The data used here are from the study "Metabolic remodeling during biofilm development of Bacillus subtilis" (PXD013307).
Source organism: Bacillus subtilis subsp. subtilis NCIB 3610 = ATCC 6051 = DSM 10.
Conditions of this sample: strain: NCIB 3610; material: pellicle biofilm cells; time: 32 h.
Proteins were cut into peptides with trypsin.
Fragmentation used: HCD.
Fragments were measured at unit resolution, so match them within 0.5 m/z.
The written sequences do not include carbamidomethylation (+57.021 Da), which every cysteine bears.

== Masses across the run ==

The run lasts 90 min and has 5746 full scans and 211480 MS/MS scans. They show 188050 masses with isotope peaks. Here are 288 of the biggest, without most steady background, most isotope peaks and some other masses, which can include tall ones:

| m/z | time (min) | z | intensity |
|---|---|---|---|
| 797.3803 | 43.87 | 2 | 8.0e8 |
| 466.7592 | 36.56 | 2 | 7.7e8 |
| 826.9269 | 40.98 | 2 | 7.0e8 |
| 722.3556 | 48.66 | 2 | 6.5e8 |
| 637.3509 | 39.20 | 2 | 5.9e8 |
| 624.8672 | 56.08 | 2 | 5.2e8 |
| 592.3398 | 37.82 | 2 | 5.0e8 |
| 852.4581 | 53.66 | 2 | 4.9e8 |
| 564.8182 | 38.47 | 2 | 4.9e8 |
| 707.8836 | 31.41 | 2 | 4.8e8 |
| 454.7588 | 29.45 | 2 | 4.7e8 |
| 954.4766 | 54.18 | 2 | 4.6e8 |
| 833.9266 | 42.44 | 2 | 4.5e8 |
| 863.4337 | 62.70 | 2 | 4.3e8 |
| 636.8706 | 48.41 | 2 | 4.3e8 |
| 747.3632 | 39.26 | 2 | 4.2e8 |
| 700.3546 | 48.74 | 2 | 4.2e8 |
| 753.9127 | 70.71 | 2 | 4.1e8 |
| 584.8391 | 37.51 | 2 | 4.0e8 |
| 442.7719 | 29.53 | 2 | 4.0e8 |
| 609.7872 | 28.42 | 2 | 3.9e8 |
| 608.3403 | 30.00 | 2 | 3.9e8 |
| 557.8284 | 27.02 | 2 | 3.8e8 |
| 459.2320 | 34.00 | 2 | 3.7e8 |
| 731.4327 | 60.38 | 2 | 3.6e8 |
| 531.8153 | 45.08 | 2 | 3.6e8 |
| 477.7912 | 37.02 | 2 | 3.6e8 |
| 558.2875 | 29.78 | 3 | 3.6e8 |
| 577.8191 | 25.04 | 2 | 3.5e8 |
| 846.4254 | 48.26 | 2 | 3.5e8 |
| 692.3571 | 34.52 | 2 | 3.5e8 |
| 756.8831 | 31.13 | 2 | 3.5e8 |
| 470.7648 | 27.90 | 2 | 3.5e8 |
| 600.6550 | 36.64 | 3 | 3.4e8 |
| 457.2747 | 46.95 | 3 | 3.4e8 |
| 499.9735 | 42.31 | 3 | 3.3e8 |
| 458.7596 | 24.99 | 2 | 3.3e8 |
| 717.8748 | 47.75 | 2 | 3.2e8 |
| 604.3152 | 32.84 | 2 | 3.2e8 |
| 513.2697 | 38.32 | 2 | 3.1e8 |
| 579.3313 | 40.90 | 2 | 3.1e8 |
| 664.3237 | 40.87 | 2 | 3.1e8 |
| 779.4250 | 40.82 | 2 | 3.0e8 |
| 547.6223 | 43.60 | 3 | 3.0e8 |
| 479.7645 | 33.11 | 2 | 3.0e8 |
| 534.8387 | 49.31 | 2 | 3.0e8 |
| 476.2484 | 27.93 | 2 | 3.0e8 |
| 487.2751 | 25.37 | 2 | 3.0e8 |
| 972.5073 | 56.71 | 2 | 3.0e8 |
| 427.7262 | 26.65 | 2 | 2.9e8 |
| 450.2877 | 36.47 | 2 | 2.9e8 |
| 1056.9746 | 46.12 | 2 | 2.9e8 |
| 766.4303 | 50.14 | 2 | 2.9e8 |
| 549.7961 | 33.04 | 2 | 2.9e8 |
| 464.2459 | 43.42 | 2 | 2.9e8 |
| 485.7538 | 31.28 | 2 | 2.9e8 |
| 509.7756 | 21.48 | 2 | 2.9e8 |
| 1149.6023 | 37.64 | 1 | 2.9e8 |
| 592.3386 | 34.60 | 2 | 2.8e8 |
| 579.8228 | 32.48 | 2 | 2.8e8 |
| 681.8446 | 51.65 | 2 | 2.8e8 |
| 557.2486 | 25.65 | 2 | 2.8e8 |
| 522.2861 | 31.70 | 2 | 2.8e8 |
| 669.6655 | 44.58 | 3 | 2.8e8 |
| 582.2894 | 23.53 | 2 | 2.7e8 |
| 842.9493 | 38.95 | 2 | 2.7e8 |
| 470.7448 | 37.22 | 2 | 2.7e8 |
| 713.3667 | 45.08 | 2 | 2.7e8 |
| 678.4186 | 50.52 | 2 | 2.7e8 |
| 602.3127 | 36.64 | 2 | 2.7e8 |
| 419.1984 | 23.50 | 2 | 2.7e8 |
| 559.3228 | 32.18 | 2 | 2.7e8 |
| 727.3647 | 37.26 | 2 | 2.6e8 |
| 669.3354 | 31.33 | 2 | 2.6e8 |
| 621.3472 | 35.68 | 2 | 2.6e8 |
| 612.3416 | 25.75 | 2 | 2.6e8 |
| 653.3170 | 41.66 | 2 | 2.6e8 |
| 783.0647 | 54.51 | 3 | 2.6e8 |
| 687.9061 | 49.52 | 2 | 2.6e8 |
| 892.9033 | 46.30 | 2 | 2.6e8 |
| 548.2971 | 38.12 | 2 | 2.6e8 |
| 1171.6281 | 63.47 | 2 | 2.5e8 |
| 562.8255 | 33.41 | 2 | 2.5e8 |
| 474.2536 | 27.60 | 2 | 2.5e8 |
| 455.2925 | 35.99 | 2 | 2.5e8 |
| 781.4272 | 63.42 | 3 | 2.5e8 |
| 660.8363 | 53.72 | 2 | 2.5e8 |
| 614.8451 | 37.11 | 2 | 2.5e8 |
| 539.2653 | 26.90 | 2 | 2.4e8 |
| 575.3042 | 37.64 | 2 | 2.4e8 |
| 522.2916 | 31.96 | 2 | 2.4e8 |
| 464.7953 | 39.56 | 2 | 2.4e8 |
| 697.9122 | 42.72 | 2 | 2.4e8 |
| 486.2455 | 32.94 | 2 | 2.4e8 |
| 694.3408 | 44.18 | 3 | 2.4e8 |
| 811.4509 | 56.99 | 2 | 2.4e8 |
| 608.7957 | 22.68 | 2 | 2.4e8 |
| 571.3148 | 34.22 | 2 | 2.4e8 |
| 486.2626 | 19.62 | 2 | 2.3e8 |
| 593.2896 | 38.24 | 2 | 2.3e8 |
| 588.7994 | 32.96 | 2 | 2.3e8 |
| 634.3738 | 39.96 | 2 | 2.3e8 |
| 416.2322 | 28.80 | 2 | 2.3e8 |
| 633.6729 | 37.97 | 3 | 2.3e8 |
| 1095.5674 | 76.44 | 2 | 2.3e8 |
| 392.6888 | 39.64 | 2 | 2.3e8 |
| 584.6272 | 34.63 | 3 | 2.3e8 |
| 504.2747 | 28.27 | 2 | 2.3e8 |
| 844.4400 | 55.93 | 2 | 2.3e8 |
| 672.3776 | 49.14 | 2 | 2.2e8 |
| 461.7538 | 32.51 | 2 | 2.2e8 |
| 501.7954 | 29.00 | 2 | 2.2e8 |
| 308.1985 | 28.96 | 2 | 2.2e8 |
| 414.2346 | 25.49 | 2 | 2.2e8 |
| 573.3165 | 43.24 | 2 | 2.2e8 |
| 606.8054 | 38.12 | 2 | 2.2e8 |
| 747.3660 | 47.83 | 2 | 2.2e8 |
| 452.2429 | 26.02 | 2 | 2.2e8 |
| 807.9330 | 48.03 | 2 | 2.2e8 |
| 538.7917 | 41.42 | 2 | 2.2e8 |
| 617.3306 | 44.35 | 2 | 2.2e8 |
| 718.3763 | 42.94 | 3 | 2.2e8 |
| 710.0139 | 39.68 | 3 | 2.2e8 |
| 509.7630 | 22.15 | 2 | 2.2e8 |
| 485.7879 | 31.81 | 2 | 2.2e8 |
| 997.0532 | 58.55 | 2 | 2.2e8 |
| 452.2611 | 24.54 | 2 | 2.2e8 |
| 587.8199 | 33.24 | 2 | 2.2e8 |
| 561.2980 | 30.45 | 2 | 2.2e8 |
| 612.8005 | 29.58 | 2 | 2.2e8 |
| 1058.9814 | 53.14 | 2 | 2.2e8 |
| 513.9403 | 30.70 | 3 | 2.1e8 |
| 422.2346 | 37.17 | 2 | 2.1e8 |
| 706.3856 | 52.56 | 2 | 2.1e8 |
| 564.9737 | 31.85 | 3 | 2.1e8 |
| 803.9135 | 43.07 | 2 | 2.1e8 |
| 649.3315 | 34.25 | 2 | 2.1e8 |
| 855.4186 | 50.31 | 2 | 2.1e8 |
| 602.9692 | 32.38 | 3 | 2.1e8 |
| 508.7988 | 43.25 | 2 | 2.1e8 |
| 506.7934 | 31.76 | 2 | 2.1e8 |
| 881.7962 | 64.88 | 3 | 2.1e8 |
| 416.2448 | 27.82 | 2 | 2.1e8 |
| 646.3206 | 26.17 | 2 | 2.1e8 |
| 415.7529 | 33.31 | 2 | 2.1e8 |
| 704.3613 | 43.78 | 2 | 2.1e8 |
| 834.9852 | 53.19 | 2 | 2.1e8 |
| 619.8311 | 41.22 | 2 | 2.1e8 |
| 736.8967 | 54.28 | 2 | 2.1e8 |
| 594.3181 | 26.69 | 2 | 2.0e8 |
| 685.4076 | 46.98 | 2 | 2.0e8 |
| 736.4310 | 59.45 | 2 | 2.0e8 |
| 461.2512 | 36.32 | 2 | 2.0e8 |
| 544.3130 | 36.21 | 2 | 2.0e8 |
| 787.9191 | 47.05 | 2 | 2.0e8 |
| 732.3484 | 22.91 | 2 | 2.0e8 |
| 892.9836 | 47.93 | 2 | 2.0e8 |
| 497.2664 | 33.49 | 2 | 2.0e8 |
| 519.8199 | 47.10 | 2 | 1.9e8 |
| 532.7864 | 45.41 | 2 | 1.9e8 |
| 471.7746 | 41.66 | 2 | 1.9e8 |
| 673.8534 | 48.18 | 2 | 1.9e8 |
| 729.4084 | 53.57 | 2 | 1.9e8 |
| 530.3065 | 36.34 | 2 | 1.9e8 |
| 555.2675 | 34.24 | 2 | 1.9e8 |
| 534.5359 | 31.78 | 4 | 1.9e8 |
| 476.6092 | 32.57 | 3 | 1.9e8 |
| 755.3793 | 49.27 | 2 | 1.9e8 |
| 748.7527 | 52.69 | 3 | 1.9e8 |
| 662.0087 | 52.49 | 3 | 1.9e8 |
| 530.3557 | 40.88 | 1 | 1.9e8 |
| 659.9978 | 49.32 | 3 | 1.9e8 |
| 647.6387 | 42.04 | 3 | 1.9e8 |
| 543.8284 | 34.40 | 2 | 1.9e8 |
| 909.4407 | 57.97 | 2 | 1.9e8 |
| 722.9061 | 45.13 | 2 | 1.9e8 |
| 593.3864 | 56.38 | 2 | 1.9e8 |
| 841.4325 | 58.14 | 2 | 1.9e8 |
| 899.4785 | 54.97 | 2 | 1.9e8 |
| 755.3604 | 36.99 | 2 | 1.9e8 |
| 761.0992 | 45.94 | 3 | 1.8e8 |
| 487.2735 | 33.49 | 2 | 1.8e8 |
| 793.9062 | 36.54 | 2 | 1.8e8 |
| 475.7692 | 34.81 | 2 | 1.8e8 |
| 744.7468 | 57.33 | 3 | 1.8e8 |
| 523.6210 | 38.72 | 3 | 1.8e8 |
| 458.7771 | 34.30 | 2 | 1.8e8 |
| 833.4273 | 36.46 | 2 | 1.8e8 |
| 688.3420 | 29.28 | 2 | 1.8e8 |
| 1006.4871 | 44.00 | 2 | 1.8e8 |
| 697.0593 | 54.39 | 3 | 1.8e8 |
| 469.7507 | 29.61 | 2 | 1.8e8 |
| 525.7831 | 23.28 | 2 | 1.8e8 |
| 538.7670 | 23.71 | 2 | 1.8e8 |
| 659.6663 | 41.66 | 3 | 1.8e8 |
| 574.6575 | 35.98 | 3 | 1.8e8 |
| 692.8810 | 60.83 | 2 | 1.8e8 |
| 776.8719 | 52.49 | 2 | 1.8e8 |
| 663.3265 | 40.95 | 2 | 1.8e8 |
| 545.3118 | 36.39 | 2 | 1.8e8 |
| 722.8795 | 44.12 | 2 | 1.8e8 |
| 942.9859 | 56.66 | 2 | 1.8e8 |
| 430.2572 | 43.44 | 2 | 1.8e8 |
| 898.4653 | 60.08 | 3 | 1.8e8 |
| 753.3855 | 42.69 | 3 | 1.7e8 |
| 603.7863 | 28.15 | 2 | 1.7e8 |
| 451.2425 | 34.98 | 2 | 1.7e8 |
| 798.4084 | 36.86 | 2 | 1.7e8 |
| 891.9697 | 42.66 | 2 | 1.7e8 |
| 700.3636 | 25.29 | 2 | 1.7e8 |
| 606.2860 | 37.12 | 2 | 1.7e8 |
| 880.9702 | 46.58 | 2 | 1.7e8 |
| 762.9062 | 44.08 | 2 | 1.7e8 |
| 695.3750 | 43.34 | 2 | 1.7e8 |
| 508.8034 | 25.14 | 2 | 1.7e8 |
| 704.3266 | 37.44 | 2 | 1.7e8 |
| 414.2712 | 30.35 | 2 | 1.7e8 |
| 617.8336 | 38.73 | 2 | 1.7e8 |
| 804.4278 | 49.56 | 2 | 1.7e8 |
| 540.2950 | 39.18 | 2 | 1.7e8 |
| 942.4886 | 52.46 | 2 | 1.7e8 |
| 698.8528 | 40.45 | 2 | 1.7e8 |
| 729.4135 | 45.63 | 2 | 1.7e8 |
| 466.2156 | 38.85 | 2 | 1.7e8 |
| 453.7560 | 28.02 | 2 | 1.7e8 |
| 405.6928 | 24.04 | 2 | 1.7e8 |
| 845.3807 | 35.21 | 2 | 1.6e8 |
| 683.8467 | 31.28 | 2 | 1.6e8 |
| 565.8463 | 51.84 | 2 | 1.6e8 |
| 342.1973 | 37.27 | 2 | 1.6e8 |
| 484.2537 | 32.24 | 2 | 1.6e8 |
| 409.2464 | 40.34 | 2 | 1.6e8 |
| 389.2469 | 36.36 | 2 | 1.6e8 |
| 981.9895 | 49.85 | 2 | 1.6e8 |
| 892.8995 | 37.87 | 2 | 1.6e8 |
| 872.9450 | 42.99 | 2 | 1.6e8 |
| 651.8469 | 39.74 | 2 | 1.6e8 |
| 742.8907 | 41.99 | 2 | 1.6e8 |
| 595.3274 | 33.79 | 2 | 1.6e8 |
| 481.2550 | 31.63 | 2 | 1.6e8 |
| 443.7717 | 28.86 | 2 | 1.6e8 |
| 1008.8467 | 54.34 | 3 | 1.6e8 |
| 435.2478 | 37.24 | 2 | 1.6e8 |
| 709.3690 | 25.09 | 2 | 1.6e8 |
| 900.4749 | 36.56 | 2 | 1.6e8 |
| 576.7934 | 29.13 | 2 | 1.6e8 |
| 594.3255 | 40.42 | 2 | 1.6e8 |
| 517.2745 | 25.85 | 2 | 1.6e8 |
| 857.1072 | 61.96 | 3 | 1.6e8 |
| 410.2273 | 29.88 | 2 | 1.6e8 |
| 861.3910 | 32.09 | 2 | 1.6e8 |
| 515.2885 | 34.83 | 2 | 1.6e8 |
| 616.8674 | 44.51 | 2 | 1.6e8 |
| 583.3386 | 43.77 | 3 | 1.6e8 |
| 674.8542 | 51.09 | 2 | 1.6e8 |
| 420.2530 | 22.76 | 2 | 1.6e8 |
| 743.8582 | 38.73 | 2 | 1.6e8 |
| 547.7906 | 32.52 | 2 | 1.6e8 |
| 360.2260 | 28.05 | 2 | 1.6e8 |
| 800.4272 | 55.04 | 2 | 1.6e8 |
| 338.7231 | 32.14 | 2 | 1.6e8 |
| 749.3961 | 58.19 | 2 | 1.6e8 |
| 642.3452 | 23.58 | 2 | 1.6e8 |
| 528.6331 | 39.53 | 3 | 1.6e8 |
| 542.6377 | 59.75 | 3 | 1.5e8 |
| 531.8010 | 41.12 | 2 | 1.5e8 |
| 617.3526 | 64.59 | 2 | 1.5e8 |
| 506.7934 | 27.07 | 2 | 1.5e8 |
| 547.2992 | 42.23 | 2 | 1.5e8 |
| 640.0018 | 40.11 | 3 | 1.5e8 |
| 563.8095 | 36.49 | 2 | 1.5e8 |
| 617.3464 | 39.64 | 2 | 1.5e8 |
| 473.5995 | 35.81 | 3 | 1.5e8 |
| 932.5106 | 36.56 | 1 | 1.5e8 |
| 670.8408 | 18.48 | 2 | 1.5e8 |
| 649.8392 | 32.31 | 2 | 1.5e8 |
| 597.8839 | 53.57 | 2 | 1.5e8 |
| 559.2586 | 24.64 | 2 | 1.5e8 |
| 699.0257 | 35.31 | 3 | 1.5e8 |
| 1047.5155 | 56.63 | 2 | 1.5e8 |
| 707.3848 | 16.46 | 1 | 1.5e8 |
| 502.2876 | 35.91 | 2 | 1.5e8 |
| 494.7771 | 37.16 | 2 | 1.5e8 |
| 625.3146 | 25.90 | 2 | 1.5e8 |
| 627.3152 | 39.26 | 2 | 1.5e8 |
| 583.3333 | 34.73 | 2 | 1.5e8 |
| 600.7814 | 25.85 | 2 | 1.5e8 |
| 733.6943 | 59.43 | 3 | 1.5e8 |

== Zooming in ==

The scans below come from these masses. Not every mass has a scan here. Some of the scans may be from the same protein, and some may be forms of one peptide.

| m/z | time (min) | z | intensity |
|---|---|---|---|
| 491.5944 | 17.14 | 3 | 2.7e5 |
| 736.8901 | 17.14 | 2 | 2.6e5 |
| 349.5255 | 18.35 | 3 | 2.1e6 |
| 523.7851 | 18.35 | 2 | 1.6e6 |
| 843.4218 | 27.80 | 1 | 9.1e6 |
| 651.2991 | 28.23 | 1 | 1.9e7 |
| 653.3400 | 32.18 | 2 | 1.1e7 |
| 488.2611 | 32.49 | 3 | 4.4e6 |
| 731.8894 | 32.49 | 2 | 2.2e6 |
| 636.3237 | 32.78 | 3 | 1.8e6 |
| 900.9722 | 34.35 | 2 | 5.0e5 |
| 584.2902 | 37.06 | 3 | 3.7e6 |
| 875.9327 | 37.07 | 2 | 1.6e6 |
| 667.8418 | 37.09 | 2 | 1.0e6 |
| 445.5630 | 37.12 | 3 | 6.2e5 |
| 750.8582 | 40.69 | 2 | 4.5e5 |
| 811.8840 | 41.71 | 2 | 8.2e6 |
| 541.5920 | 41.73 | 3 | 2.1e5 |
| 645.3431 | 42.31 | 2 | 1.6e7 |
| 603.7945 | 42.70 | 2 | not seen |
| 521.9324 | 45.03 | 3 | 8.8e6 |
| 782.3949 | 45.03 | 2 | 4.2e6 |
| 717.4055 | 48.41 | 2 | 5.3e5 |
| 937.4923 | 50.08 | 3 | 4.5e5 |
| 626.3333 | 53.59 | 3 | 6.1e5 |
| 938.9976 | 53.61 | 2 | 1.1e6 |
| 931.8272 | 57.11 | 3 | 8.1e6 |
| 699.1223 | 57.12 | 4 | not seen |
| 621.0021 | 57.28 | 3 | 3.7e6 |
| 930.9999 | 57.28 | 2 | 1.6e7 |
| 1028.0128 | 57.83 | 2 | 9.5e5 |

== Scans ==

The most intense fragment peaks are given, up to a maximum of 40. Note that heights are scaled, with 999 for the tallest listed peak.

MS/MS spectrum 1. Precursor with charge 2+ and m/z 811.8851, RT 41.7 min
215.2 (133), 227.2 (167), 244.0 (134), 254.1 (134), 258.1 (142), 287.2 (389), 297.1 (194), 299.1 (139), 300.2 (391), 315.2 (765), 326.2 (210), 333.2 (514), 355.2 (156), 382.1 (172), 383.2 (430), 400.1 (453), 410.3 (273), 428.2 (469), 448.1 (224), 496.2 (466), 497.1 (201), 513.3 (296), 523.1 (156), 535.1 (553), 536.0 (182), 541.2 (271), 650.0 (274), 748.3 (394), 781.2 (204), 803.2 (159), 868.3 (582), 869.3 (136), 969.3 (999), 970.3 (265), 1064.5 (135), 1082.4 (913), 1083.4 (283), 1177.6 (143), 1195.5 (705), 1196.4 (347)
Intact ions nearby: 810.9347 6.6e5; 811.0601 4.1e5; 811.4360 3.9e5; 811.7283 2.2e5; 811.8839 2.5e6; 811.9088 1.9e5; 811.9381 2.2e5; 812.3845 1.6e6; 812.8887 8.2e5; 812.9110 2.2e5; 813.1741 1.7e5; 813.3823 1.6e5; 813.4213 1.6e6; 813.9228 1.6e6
Likeliest peptide: GAGEILLTSMDSDGEK
Reliability: 0.99
Lower-ranked matches: nothing close
Peaks accounted for: 258.1: y2-H2O | 297.1: b4-H2O | 315.2: b4 | 333.2: y3 | 410.3: b5-H2O | 428.2: b5 | 448.1: y4 | 513.3: a6 | 523.1: b6-H2O | 535.1: y5 | 536.0: y5 iso1 | 541.2: b6 | 748.3: y14++ | 781.2: y7 | 868.3: y8 | 869.3: y8 iso1 | 969.3: y9 | 970.3: y9 iso1 | 1064.5: y10-H2O | 1082.4: y10 | 1083.4: y10 iso1 | 1195.5: y11 | 1196.4: y11 iso1

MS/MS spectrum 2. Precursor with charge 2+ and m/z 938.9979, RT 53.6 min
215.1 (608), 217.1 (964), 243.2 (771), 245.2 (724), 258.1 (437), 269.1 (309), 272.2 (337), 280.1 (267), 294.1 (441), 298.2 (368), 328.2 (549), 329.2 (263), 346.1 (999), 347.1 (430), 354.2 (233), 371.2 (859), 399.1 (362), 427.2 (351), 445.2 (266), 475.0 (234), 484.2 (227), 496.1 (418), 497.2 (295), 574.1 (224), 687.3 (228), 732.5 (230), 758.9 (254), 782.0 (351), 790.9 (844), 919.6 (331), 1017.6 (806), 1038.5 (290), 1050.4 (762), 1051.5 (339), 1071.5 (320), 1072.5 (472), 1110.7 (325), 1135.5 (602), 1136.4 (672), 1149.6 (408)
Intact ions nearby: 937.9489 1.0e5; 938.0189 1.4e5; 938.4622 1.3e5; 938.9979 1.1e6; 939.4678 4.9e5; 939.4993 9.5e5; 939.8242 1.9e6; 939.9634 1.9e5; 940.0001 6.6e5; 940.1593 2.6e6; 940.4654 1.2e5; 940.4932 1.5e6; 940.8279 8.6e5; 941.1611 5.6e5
Likeliest peptide: LAIPFTVGGGINQLSDM(ox)K
Reliability: 0.60
Lower-ranked matches: something unlisted, probability 0.40
Peaks accounted for: 280.1: b3-H2O | 294.1: y2 | 298.2: b3 | 496.1: y4 | 1135.5: y11

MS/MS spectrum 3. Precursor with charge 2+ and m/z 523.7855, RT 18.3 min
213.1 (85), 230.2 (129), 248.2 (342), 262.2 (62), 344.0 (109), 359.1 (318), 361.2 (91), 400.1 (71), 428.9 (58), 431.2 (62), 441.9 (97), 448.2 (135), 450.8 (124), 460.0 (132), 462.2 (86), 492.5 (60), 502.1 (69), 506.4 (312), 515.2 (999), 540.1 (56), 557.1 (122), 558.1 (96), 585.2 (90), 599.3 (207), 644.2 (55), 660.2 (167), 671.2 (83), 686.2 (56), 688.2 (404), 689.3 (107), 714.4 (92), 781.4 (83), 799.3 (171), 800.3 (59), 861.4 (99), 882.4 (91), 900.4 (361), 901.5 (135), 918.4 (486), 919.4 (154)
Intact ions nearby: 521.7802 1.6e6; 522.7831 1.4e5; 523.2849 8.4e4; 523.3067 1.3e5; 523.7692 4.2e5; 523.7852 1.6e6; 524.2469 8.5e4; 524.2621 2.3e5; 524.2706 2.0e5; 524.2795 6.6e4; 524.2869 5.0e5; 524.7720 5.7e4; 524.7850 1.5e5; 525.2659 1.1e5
Likeliest peptide: KGFDHTLTK
Reliability: 0.99
Lower-ranked matches: nothing close
Peaks accounted for: 230.2: y2-H2O | 248.2: y2 | 361.2: y3 | 400.1: b7++ | 448.2: b4 | 450.8: b8++ or y8-H2O++ | 460.0: y8++ | 462.2: y4 | 585.2: b5 | 599.3: y5 | 686.2: b6 | 714.4: y6 | 781.4: b7-H2O | 799.3: b7 | 800.3: b7 iso1 | 861.4: y7 | 882.4: b8-H2O | 900.4: b8 | 901.5: b8 iso1 | 918.4: y8 | 919.4: y8 iso1

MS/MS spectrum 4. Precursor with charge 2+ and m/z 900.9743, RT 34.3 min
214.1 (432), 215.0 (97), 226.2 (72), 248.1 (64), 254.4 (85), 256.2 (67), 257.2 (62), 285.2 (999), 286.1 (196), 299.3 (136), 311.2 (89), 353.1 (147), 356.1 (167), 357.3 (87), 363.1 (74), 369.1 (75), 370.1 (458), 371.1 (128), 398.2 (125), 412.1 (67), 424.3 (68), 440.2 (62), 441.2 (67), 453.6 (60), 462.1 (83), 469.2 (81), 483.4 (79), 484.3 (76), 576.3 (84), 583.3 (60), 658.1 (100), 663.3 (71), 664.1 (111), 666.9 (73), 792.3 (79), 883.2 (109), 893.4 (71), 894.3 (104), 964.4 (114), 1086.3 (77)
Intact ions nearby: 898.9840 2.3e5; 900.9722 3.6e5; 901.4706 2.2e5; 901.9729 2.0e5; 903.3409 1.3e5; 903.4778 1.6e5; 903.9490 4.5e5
Likeliest peptide: VNAIAPGTIATESNVDTK
Reliability: 0.99
Lower-ranked matches: nothing close
Peaks accounted for: 214.1: b2 | 248.1: y2 | 285.2: b3 | 363.1: y3 | 370.1: a4 | 398.2: b4 | 441.2: a5 | 462.1: y4 | 469.2: b5 | 576.3: y5 | 663.3: y6 | 666.9: y13++ | 792.3: y7 | 893.4: y8 | 964.4: y9

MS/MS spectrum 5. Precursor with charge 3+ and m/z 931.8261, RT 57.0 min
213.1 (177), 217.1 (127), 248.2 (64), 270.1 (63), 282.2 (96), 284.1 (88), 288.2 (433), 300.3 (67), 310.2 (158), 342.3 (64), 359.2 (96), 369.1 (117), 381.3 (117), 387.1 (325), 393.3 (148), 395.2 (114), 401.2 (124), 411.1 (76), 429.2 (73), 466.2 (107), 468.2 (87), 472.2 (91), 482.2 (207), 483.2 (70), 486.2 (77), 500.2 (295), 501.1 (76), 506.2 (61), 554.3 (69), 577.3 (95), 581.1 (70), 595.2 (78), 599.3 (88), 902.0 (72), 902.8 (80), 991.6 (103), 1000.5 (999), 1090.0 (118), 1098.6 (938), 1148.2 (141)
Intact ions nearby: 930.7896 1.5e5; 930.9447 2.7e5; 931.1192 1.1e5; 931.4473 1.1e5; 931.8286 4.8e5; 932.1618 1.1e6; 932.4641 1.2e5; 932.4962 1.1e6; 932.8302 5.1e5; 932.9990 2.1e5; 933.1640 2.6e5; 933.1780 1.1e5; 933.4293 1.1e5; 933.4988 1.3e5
Likeliest peptide: LVSEAVPVPVIASGGAGNAQHMLEAFTK
Reliability: 0.90
Lower-ranked matches: nothing close
Peaks accounted for: 213.1: b2 | 248.2: y2 | 282.2: b3-H2O | 300.3: b3 | 395.2: y3 | 401.2: a4 | 429.2: b4 | 466.2: y4 | 472.2: a5 | 482.2: b5-H2O | 483.2: b5-H2O iso1 | 500.2: b5 | 501.1: b5 iso1 | 577.3: y5-H2O | 595.2: y5 | 599.3: b6 | 902.0: y18++ | 991.6: b10

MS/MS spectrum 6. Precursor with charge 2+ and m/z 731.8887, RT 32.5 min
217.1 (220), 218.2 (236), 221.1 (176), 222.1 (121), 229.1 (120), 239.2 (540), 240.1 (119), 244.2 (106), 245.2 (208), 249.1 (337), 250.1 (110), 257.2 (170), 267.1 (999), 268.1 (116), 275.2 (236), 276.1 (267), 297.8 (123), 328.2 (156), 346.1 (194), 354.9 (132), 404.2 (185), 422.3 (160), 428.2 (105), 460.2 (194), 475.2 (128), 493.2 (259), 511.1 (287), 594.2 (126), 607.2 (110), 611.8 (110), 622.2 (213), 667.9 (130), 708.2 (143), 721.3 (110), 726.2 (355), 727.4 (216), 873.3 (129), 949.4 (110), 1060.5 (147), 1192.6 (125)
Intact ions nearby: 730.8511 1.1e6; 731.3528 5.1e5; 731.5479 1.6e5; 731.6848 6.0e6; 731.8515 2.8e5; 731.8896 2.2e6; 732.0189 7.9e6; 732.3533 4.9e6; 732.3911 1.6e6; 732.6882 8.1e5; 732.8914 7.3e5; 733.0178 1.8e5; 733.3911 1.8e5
Likeliest peptide: KKTDWEVTAWAK
Reliability: 0.90
Lower-ranked matches: nothing close
Peaks accounted for: 218.2: y2 | 229.1: a2 | 239.2: b2-H2O | 257.2: b2 | 404.2: y3 | 475.2: y4 | 667.9: y11++

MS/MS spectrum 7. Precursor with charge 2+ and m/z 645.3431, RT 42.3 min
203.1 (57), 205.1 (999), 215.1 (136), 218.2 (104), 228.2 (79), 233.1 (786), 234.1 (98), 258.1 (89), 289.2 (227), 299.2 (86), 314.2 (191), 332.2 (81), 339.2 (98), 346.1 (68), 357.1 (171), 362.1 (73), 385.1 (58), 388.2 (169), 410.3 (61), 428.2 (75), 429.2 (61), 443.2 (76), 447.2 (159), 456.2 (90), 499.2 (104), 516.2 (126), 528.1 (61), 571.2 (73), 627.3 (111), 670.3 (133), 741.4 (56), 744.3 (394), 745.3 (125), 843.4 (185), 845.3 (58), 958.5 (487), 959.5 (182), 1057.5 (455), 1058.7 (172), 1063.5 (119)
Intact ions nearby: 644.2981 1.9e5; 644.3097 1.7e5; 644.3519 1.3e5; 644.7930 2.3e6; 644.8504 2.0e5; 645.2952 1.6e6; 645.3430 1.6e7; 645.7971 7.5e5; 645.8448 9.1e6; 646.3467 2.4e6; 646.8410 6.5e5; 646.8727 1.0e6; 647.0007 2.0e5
Likeliest peptide: TMVDVVEQVAAK
Reliability: 0.99
Lower-ranked matches: nothing close
Peaks accounted for: 205.1: a2 | 215.1: b2-H2O | 218.2: y2 | 233.1: b2 | 289.2: y3 | 314.2: b3-H2O or y6-H2O++ | 332.2: b3 | 388.2: y4 | 447.2: b4 | 499.2: y5-NH3 | 516.2: y5 | 528.1: b5-H2O | 627.3: b6-H2O or y6-H2O | 744.3: y7 | 745.3: y7 iso1 | 843.4: y8 | 958.5: y9 | 959.5: y9 iso1 | 1057.5: y10 | 1058.7: y10 iso1

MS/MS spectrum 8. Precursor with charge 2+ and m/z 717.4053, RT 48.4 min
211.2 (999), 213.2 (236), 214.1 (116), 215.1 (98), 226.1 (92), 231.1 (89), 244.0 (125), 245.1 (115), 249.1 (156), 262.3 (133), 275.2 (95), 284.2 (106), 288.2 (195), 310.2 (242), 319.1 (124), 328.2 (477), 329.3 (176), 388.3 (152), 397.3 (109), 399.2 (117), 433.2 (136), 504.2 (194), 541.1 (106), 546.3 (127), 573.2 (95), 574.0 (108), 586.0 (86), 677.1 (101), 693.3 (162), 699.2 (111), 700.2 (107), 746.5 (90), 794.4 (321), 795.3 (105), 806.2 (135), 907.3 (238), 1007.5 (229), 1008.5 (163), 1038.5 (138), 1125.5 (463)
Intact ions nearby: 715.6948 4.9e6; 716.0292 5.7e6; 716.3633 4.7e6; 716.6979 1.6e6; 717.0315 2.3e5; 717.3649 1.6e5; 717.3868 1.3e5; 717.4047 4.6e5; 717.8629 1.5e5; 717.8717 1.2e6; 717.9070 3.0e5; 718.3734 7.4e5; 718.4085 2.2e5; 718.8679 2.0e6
Likeliest peptide: VIDVNVTGTFLGAK
Reliability: 0.99
Lower-ranked matches: nothing close
Peaks accounted for: 213.2: b2 | 275.2: y3 | 328.2: b3 | 388.3: y4 | 399.2: a4 | 504.2: y10++ | 541.1: b5 | 693.3: y7 | 794.4: y8 | 795.3: y8 iso1 | 1007.5: y10 | 1008.5: y10 iso1

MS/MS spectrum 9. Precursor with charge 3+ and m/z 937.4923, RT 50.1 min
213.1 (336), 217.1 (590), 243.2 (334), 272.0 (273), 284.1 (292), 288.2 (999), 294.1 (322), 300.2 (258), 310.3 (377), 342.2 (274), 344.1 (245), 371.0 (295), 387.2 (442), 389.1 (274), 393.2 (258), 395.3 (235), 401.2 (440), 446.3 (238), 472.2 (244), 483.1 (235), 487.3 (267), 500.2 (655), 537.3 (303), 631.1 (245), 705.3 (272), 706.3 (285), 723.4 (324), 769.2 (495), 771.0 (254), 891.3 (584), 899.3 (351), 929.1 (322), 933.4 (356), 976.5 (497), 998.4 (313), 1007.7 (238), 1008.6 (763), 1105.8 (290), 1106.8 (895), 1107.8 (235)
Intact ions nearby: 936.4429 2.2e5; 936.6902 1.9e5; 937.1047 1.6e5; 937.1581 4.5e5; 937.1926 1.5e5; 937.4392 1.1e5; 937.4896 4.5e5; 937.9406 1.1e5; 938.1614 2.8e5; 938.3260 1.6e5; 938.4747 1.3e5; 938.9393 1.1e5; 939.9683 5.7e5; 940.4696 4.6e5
Likeliest peptide: LVSEAVPVPVIASGGAGNAQHM(ox)LEAFTK via the M+1 peak
Reliability: 0.60
Lower-ranked matches: LVSEAVPVPVIASGGAGN(deam)AQHM(ox)LEAFTK, probability 0.05; something unlisted, probability 0.35
A deamidated peptide is hard to tell from a heavier isotope of the unmodified one.
Peaks accounted for, taking the likeliest candidate: 213.1: b2 | 300.2: b3 | 395.3: y3 | 472.2: a5 | 500.2: b5 | 705.3: y21+++ | 771.0: y23+++ | 1105.8: y22++

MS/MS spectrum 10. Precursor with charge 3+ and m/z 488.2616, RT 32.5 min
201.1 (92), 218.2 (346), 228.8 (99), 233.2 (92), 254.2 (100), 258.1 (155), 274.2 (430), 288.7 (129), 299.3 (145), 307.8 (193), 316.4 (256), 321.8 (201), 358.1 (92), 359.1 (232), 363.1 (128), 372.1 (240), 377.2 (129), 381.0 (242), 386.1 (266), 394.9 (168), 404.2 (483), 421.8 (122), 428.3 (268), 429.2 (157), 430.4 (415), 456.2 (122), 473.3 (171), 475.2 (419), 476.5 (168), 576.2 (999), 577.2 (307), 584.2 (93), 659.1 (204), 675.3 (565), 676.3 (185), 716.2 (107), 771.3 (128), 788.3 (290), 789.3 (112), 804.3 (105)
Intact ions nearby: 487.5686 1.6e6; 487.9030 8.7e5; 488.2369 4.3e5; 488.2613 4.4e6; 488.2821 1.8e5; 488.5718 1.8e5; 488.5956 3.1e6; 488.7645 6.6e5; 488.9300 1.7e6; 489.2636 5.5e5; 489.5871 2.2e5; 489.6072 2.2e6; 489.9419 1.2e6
Same neutral mass as scan 6, in a different charge state and at about the same time. Shared peaks include scan 6's y2, y3 and y4.
Likeliest peptide: KKTDWEVTAWAK
Reliability: 0.99
Lower-ranked matches: nothing close
Peaks accounted for: 218.2: y2 | 288.7: y5++ | 358.1: b3 | 394.9: b6++ | 404.2: y3 | 456.2: b4-NH3 | 473.3: b4 | 475.2: y4 | 576.2: y5 | 577.2: y5 iso1 | 675.3: y6 | 676.3: y6 iso1 | 788.3: b6 | 789.3: b6 iso1 | 804.3: y7

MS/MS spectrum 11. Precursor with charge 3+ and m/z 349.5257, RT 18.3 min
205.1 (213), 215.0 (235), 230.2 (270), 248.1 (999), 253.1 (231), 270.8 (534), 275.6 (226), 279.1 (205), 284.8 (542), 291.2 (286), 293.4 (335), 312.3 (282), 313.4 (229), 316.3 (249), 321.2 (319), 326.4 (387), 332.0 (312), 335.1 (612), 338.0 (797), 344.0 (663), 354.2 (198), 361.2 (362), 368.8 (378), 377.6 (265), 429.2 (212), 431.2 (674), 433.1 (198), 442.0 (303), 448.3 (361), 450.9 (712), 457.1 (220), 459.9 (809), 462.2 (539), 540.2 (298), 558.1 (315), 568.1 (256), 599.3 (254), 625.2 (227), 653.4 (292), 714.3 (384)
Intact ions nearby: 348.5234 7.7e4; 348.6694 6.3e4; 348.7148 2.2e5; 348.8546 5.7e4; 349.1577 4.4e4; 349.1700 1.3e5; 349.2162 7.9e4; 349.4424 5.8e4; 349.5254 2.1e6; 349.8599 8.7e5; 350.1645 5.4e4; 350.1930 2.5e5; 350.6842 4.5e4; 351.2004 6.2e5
The same neutral mass as scan 3, at another charge and at about the same time. The peaks in common include that scan's b4, y2, y3, y4, y5, y6 and y8++.
Likeliest peptide: KGFDHTLTK
Reliability: 0.99
Lower-ranked matches: nothing close
Peaks accounted for: 248.1: y2 | 291.2: y5-H2O++ | 293.4: b5++ | 361.2: y3 | 431.2: y7++ | 448.3: b4 | 450.9: b8++ | 459.9: y8++ | 462.2: y4 | 599.3: y5 | 714.3: y6

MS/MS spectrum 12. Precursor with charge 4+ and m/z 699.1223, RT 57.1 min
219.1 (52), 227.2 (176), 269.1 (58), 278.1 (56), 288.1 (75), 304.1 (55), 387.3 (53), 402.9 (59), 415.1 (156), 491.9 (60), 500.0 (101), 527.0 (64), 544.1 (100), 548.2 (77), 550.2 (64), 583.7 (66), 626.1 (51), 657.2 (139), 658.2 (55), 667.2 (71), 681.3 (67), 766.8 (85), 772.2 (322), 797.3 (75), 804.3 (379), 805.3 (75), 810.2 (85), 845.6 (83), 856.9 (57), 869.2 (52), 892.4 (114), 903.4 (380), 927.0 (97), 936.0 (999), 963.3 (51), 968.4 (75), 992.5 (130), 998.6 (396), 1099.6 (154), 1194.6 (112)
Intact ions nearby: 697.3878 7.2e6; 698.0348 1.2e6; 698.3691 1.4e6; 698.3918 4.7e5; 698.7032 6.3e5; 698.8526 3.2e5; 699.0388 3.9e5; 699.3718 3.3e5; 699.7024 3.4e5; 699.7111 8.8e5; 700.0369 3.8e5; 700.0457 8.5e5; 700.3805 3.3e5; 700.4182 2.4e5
Likeliest peptide: LVSEAVPVPVIASGGAGNAQHMLEAFTK
Reliability: 0.90
Lower-ranked matches: nothing close
Peaks accounted for: 500.0: b5 | 667.2: y20+++ | 766.8: y15++ | 810.2: b18++ or y16++ | 845.6: y17++ or b19++ | 892.4: b9

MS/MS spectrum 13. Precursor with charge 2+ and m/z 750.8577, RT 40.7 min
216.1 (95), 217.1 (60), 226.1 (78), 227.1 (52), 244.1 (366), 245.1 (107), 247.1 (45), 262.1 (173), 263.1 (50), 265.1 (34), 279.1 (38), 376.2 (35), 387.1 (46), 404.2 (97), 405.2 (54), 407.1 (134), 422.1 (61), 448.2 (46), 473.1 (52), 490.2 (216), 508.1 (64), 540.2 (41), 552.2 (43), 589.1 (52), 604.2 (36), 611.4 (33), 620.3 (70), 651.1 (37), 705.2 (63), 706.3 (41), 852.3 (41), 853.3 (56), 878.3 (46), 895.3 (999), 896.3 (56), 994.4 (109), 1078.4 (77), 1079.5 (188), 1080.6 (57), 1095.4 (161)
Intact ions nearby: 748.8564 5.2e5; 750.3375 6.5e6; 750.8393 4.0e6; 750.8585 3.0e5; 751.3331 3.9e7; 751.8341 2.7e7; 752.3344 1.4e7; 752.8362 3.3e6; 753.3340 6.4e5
Likeliest peptide: unknown

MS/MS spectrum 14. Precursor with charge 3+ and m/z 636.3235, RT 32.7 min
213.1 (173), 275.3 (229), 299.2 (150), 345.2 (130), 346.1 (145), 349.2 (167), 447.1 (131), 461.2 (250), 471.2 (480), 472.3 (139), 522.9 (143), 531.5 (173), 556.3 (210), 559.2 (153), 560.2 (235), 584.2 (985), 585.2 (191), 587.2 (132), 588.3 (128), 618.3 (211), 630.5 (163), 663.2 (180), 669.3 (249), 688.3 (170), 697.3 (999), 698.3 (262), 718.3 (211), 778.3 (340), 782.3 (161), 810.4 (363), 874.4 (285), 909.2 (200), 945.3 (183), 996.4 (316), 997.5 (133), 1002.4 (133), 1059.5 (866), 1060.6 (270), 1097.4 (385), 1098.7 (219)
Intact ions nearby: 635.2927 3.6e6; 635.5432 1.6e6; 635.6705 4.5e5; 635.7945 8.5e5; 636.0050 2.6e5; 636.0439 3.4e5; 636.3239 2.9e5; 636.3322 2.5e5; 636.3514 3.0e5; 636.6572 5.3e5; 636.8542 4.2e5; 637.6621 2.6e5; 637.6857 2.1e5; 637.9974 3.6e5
Likeliest peptide: RGAGEILLTSMDSDGEKK
Reliability: 0.99
Lower-ranked matches: nothing close
Peaks accounted for: 275.3: y2 | 349.2: b7++ | 461.2: y4 | 471.2: b5 | 472.3: b5 iso1 | 556.3: a6 or b11-H2O++ | 559.2: y5-NH3 | 584.2: b6 | 585.2: b6 iso1 | 630.5: precursor-H2O+++ | 663.2: y6 | 697.3: b7 | 698.3: b7 iso1 | 778.3: y7 | 810.4: b8 | 909.2: y8 | 996.4: y9 | 997.5: y9 iso1 | 1097.4: y10

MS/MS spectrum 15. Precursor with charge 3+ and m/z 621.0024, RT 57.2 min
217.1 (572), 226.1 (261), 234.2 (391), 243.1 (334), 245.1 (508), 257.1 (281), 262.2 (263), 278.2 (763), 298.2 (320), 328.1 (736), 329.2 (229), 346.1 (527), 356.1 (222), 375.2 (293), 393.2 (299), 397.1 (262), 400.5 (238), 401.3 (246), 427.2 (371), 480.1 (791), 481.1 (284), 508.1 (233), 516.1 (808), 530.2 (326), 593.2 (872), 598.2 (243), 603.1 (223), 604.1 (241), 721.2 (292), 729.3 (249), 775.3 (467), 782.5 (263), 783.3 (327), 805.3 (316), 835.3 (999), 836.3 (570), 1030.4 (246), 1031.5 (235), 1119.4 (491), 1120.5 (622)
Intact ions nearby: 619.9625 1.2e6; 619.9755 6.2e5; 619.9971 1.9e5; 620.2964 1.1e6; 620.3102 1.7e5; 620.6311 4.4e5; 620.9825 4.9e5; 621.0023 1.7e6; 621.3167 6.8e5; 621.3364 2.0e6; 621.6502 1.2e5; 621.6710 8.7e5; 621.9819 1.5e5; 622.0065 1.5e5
Likeliest peptide: LAIPFTVGGGINQLSDMK
Reliability: 0.90
Lower-ranked matches: nothing close
Peaks accounted for: 278.2: y2 | 298.2: b3 | 375.2: y3-H2O | 393.2: y3 | 480.1: y4 | 481.1: y4 iso1 | 593.2: y5 | 721.2: y6 | 782.5: y15++ | 783.3: b16-H2O++ | 835.3: y7 | 836.3: y7 iso1 | 1119.4: y11

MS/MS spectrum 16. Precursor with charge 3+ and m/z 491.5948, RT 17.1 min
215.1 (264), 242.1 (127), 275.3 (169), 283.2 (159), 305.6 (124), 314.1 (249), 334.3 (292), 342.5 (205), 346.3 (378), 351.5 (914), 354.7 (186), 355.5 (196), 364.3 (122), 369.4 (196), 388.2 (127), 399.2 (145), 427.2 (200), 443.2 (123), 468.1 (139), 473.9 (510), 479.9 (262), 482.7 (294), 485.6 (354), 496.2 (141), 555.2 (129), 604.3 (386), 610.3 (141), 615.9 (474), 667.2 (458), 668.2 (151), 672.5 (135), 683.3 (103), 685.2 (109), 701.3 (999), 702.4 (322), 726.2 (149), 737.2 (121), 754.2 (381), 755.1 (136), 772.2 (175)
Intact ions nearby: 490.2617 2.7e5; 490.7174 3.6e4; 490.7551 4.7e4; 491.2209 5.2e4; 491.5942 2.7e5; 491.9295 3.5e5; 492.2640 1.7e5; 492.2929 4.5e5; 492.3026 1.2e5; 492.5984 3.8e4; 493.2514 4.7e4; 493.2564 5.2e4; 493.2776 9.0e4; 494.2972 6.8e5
Likeliest peptide: ELDRNGSPSEIKK
Reliability: 0.99
Lower-ranked matches: nothing close
Peaks accounted for: 215.1: a2 | 275.3: y2 | 334.3: b6-H2O++ | 351.5: y6++ | 388.2: y3 | 485.6: precursor-H2O+++ | 496.2: b4-H2O | 604.3: y5 | 610.3: b5-H2O | 615.9: y11++ | 672.5: y12++ | 685.2: b6 | 701.3: y6 | 702.4: y6 iso1 | 772.2: b7

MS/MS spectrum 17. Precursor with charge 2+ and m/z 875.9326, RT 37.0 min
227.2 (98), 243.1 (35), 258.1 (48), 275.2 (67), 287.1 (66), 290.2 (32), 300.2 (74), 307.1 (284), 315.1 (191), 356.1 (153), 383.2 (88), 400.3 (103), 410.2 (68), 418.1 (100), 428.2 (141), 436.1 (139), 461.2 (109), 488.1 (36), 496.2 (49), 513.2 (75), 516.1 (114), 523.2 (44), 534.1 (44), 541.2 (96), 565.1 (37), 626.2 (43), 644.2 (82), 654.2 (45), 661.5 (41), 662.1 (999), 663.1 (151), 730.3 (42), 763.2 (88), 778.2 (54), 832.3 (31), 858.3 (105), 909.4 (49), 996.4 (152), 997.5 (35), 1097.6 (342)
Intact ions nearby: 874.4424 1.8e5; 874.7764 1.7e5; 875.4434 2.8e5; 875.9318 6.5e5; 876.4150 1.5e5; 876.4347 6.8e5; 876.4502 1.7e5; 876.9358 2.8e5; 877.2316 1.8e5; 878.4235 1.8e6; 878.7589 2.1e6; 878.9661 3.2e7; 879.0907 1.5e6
Compared with scan 1, the neutral mass is about 128.10 Da heavier. Recurring here: that scan's b4, b5 and b6. Moved by the same mass: scan 1's y3 to 461.2 (y4 here), y7 to 909.4 (y8 here), y8 to 996.4 (y9 here), y9 to 1097.6 (y10 here).
Likeliest peptide: GAGEILLTSMDSDGEKK
Reliability: 0.99
Lower-ranked matches: nothing close
Peaks accounted for: 258.1: y2-NH3 | 275.2: y2 | 287.1: a4 | 315.1: b4 | 400.3: a5 | 410.2: b5-H2O | 428.2: b5 | 461.2: y4 | 513.2: a6 | 523.2: b6-H2O | 541.2: b6 | 626.2: a7 | 654.2: b7 | 662.1: y12++ | 778.2: y7 | 909.4: y8 | 996.4: y9 | 997.5: y9 iso1 | 1097.6: y10

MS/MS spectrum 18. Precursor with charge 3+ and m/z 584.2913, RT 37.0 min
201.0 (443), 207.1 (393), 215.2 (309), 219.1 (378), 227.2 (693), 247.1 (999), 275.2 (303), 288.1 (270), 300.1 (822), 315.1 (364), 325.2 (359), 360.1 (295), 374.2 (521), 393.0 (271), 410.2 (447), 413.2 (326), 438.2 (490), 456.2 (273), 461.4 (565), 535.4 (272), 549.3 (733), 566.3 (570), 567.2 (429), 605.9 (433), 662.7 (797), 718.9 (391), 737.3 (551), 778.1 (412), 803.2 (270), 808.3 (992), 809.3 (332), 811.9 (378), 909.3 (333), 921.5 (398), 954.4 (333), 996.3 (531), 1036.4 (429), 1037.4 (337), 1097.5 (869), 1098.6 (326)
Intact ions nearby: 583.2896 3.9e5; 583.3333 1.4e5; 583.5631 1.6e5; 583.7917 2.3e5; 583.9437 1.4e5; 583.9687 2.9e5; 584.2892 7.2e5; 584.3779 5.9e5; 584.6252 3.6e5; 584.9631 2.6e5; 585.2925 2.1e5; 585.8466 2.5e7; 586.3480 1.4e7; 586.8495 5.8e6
The same neutral mass as scan 17, in a different charge state and at about the same time. The peaks in common include scan 17's b4, y2, y4, y7, y8, y9 and y10.
Likeliest peptide: GAGEILLTSMDSDGEKK
Reliability: 0.99
Lower-ranked matches: nothing close
Peaks accounted for: 275.2: y2 | 315.1: b4 | 461.4: y4 | 549.3: y10++ | 605.9: y11++ | 662.7: y12++ | 718.9: y13++ | 778.1: y7 | 803.2: b16++ or y15-H2O++ | 811.9: y15++ | 909.3: y8 | 996.3: y9 | 1097.5: y10 | 1098.6: y10 iso1

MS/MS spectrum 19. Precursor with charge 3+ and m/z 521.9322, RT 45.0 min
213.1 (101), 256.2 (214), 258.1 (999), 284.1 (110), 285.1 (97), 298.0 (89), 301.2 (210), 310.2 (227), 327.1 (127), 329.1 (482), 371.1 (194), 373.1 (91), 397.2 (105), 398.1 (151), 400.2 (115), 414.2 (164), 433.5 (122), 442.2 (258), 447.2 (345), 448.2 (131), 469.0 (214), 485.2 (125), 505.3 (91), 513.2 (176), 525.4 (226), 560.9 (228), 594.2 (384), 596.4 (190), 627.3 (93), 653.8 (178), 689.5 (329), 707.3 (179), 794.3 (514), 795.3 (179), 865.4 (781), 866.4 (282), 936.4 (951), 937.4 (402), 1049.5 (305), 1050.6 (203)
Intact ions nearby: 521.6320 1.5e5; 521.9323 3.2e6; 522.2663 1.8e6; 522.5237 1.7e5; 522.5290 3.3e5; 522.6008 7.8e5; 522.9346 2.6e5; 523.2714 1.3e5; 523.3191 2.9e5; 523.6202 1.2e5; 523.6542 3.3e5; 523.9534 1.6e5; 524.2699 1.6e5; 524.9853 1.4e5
Likeliest peptide: GEADAALAASIFHYK
Reliability: 0.99
Lower-ranked matches: nothing close
Peaks accounted for: 258.1: b3 | 310.2: y2 | 373.1: b4 | 398.1: y11+++ or y6++ | 433.5: y7++ | 447.2: y3 | 448.2: y3 iso1 | 469.0: y8++ | 525.4: y9++ | 560.9: y10++ | 594.2: y4 | 596.4: y11++ | 653.8: y12++ | 689.5: y13++ | 707.3: y5 | 794.3: y6 | 795.3: y6 iso1 | 865.4: y7 | 866.4: y7 iso1 | 936.4: y8 | 937.4: y8 iso1 | 1049.5: y9 | 1050.6: y9 iso1

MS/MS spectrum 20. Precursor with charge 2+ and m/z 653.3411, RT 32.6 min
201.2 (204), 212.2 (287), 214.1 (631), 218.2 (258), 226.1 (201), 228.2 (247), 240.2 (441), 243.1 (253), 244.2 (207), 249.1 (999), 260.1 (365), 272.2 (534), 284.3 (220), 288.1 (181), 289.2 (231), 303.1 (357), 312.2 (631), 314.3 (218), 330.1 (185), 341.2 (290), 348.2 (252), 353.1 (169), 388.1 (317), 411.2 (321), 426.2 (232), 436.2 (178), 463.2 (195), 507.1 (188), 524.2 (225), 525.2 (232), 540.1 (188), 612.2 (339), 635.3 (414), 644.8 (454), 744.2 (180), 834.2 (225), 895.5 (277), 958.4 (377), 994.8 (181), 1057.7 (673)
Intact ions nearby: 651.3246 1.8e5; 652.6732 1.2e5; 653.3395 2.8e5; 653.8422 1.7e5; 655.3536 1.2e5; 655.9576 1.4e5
Relative to scan 7, the neutral mass is about 16.00 Da heavier. The peaks in common include scan 7's y2, y3, y4, y9 and y10. Shifted by that mass: that scan's b2 to 249.1, b3 to 348.2, b4 to 463.2.
Likeliest peptide: TM(ox)VDVVEQVAAK
Reliability: 0.99
Lower-ranked matches: nothing close
Peaks accounted for: 201.2: y2-NH3 | 218.2: y2 | 249.1: b2 | 289.2: y3 | 314.3: y6-H2O++ | 330.1: b3-H2O | 348.2: b3 | 388.1: y4 | 463.2: b4 | 958.4: y9 | 1057.7: y10

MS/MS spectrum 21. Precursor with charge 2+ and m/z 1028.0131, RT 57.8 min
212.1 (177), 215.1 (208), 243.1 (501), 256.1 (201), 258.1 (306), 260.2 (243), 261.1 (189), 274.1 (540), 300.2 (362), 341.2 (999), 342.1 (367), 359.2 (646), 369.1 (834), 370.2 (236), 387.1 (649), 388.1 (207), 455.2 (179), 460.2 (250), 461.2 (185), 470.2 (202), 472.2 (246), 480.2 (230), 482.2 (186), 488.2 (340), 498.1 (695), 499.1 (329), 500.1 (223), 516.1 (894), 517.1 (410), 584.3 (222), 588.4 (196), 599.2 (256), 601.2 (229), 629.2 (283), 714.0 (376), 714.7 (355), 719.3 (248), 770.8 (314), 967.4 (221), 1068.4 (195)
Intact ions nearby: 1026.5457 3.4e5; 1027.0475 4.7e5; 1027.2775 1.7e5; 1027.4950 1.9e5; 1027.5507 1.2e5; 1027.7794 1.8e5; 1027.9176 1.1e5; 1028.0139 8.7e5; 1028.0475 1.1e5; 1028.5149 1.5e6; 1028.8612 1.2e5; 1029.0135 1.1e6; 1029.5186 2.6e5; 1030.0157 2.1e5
Likeliest peptide: ESGLEIPNM(ox)TTFMQSLIK
Reliability: 0.99
Lower-ranked matches: nothing close
Peaks accounted for: 243.1: y2-NH3 | 256.1: b3-H2O | 260.2: y2 | 274.1: b3 | 369.1: b4-H2O | 370.2: b4-H2O iso1 | 387.1: b4 | 388.1: b4 iso1 | 460.2: y4 | 488.2: a5 | 498.1: b5-H2O | 516.1: b5 | 517.1: b5 iso1 | 588.4: y5 | 599.2: y10-H2O++ | 601.2: a6 | 629.2: b6 | 714.0: y12++ | 719.3: y6 | 967.4: y8 | 1068.4: y9

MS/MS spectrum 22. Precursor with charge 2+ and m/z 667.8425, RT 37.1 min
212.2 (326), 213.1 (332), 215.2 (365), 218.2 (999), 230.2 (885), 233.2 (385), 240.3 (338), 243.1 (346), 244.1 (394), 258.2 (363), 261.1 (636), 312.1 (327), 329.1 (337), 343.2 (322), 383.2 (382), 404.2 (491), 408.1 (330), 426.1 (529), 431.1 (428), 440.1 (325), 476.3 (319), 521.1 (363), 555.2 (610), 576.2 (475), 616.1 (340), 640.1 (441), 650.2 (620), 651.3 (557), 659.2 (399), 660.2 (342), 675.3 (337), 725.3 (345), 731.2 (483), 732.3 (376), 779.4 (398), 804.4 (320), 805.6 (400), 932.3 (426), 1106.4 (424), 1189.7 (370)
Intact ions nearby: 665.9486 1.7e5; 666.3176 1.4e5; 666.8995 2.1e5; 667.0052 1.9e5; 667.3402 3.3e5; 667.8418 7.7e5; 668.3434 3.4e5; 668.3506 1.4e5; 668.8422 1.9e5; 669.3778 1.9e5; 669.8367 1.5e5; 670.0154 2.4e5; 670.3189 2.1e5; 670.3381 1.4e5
Against scan 10, this peptide measures about 128.09 Da lighter. Shared peaks include that scan's y2, y3, y5, y6 and y7. Moved by the same mass: scan 10's b3 to 230.2 (b2 here).
Likeliest peptide: KTDWEVTAWAK
Reliability: 0.99
Lower-ranked matches: nothing close
Peaks accounted for: 212.2: b2-H2O | 213.1: b2-NH3 | 218.2: y2 | 230.2: b2 | 404.2: y3 | 576.2: y5 | 659.2: precursor-H2O++ | 675.3: y6 | 804.4: y7

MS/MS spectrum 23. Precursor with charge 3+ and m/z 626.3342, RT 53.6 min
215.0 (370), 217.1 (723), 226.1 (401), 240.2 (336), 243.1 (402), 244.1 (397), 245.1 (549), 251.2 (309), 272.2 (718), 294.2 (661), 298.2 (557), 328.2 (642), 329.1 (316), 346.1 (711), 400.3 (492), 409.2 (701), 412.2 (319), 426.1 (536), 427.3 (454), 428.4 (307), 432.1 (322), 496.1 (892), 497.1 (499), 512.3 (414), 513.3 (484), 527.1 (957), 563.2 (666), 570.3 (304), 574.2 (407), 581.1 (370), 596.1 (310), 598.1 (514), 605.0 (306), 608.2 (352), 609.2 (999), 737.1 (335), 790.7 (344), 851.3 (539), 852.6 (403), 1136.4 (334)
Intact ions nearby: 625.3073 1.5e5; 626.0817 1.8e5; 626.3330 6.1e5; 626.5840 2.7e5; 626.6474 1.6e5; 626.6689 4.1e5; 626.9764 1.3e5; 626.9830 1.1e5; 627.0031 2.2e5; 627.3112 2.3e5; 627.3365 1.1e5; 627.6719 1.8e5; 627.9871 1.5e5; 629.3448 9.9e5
Against scan 15, this peptide measures about 16.00 Da heavier. Recurring here: scan 15's b3. Moved by the same mass: scan 15's y2 to 294.2, y3 to 409.2, y4 to 496.1, y5 to 609.2, y6 to 737.1.
Likeliest peptide: LAIPFTVGGGINQLSDM(ox)K
Reliability: 0.90
Lower-ranked matches: nothing close
Peaks accounted for: 294.2: y2 | 298.2: b3 | 409.2: y3 | 496.1: y4 | 609.2: y5 | 737.1: y6 | 790.7: y15++ | 851.3: y7

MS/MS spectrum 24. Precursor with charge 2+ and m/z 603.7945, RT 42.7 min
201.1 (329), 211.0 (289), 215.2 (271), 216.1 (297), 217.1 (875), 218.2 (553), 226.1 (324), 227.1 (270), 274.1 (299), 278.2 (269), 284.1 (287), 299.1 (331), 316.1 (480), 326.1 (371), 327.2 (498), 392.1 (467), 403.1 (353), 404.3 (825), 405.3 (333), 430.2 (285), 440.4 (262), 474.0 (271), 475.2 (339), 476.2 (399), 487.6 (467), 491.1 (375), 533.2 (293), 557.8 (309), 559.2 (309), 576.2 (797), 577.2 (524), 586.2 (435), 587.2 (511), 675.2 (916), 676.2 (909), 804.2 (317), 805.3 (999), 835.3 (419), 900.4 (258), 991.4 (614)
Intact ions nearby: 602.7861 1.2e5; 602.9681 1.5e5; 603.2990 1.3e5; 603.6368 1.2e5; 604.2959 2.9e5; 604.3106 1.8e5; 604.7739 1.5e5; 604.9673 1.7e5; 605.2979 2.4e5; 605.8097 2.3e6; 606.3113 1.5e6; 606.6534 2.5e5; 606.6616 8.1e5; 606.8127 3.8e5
Relative to scan 22, this peptide measures about 128.10 Da lighter. Recurring here: scan 22's y3, y5, y6 and y7.
Likeliest peptide: TDWEVTAWAK
Reliability: 0.99
Lower-ranked matches: nothing close
Peaks accounted for: 217.1: b2 | 403.1: b3 | 404.3: y3 | 475.2: y4 | 576.2: y5 | 675.2: y6 | 804.2: y7

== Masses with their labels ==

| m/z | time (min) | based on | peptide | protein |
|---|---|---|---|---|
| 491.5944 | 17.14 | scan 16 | ELDRNGSPSEIKK | rok |
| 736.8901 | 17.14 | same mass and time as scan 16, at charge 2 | ELDRNGSPSEIKK | rok |
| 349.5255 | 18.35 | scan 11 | KGFDHTLTK | hisF |
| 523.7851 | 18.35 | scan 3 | KGFDHTLTK | hisF |
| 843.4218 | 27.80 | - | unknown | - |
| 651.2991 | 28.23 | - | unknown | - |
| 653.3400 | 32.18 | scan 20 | TM(ox)VDVVEQVAAK | hisF |
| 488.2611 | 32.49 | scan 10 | KKTDWEVTAWAK | hisF |
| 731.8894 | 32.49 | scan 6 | KKTDWEVTAWAK | hisF |
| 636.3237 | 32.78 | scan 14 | RGAGEILLTSMDSDGEKK | hisF |
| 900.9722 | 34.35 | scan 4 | VNAIAPGTIATESNVDTK | ycdF |
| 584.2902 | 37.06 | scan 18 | GAGEILLTSMDSDGEKK | hisF |
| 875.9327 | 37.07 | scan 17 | GAGEILLTSMDSDGEKK | hisF |
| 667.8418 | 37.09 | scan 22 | KTDWEVTAWAK | hisF |
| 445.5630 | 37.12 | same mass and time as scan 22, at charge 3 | KTDWEVTAWAK | hisF |
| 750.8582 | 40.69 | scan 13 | unknown | - |
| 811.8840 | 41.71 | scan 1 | GAGEILLTSMDSDGEK | hisF |
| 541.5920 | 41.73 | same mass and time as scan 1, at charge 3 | GAGEILLTSMDSDGEK | hisF |
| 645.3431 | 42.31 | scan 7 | TMVDVVEQVAAK | hisF |
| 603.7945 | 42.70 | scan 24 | TDWEVTAWAK | hisF |
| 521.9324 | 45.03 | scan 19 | GEADAALAASIFHYK | hisF |
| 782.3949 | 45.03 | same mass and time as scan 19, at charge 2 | GEADAALAASIFHYK | hisF |
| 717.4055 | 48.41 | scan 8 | VIDVNVTGTFLGAK | ycdF |
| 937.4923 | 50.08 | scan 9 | LVSEAVPVPVIASGGAGNAQHM(ox)LEAFTK via the M+1 peak (uncertain) | hisF, if the peptide is right |
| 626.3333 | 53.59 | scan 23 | LAIPFTVGGGINQLSDM(ox)K | hisF |
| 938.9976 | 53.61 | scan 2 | LAIPFTVGGGINQLSDM(ox)K (uncertain) | hisF, if the peptide is right |
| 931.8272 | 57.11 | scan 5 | LVSEAVPVPVIASGGAGNAQHMLEAFTK | hisF |
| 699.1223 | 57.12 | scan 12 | LVSEAVPVPVIASGGAGNAQHMLEAFTK | hisF |
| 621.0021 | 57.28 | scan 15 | LAIPFTVGGGINQLSDMK | hisF |
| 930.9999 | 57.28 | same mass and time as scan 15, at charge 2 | LAIPFTVGGGINQLSDMK | hisF |
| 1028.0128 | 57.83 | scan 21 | ESGLEIPNM(ox)TTFMQSLIK | rok |

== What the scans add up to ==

- Scans 1, 3, 5, 6, 7, 10, 11, 12, 14, 15, 17, 18, 19, 20, 22, 23 and 24: 11 peptides of Imidazole glycerol phosphate synthase subunit HisF (hisF, O34727). These scans cover residues 61-90, 149-160 and 165-233 of its 252 residues. Scans 2 and 9 may belong here too.
- Scans 4 and 8: 2 peptides of Glucose 1-dehydrogenase 2 (ycdF, P80869). These scans cover residues 113-126 and 184-201 of its 258 residues.
- Scans 16 and 21: 2 peptides of Repressor Rok (rok, O34857). These scans cover residues 39-51 and 147-164 of its 191 residues.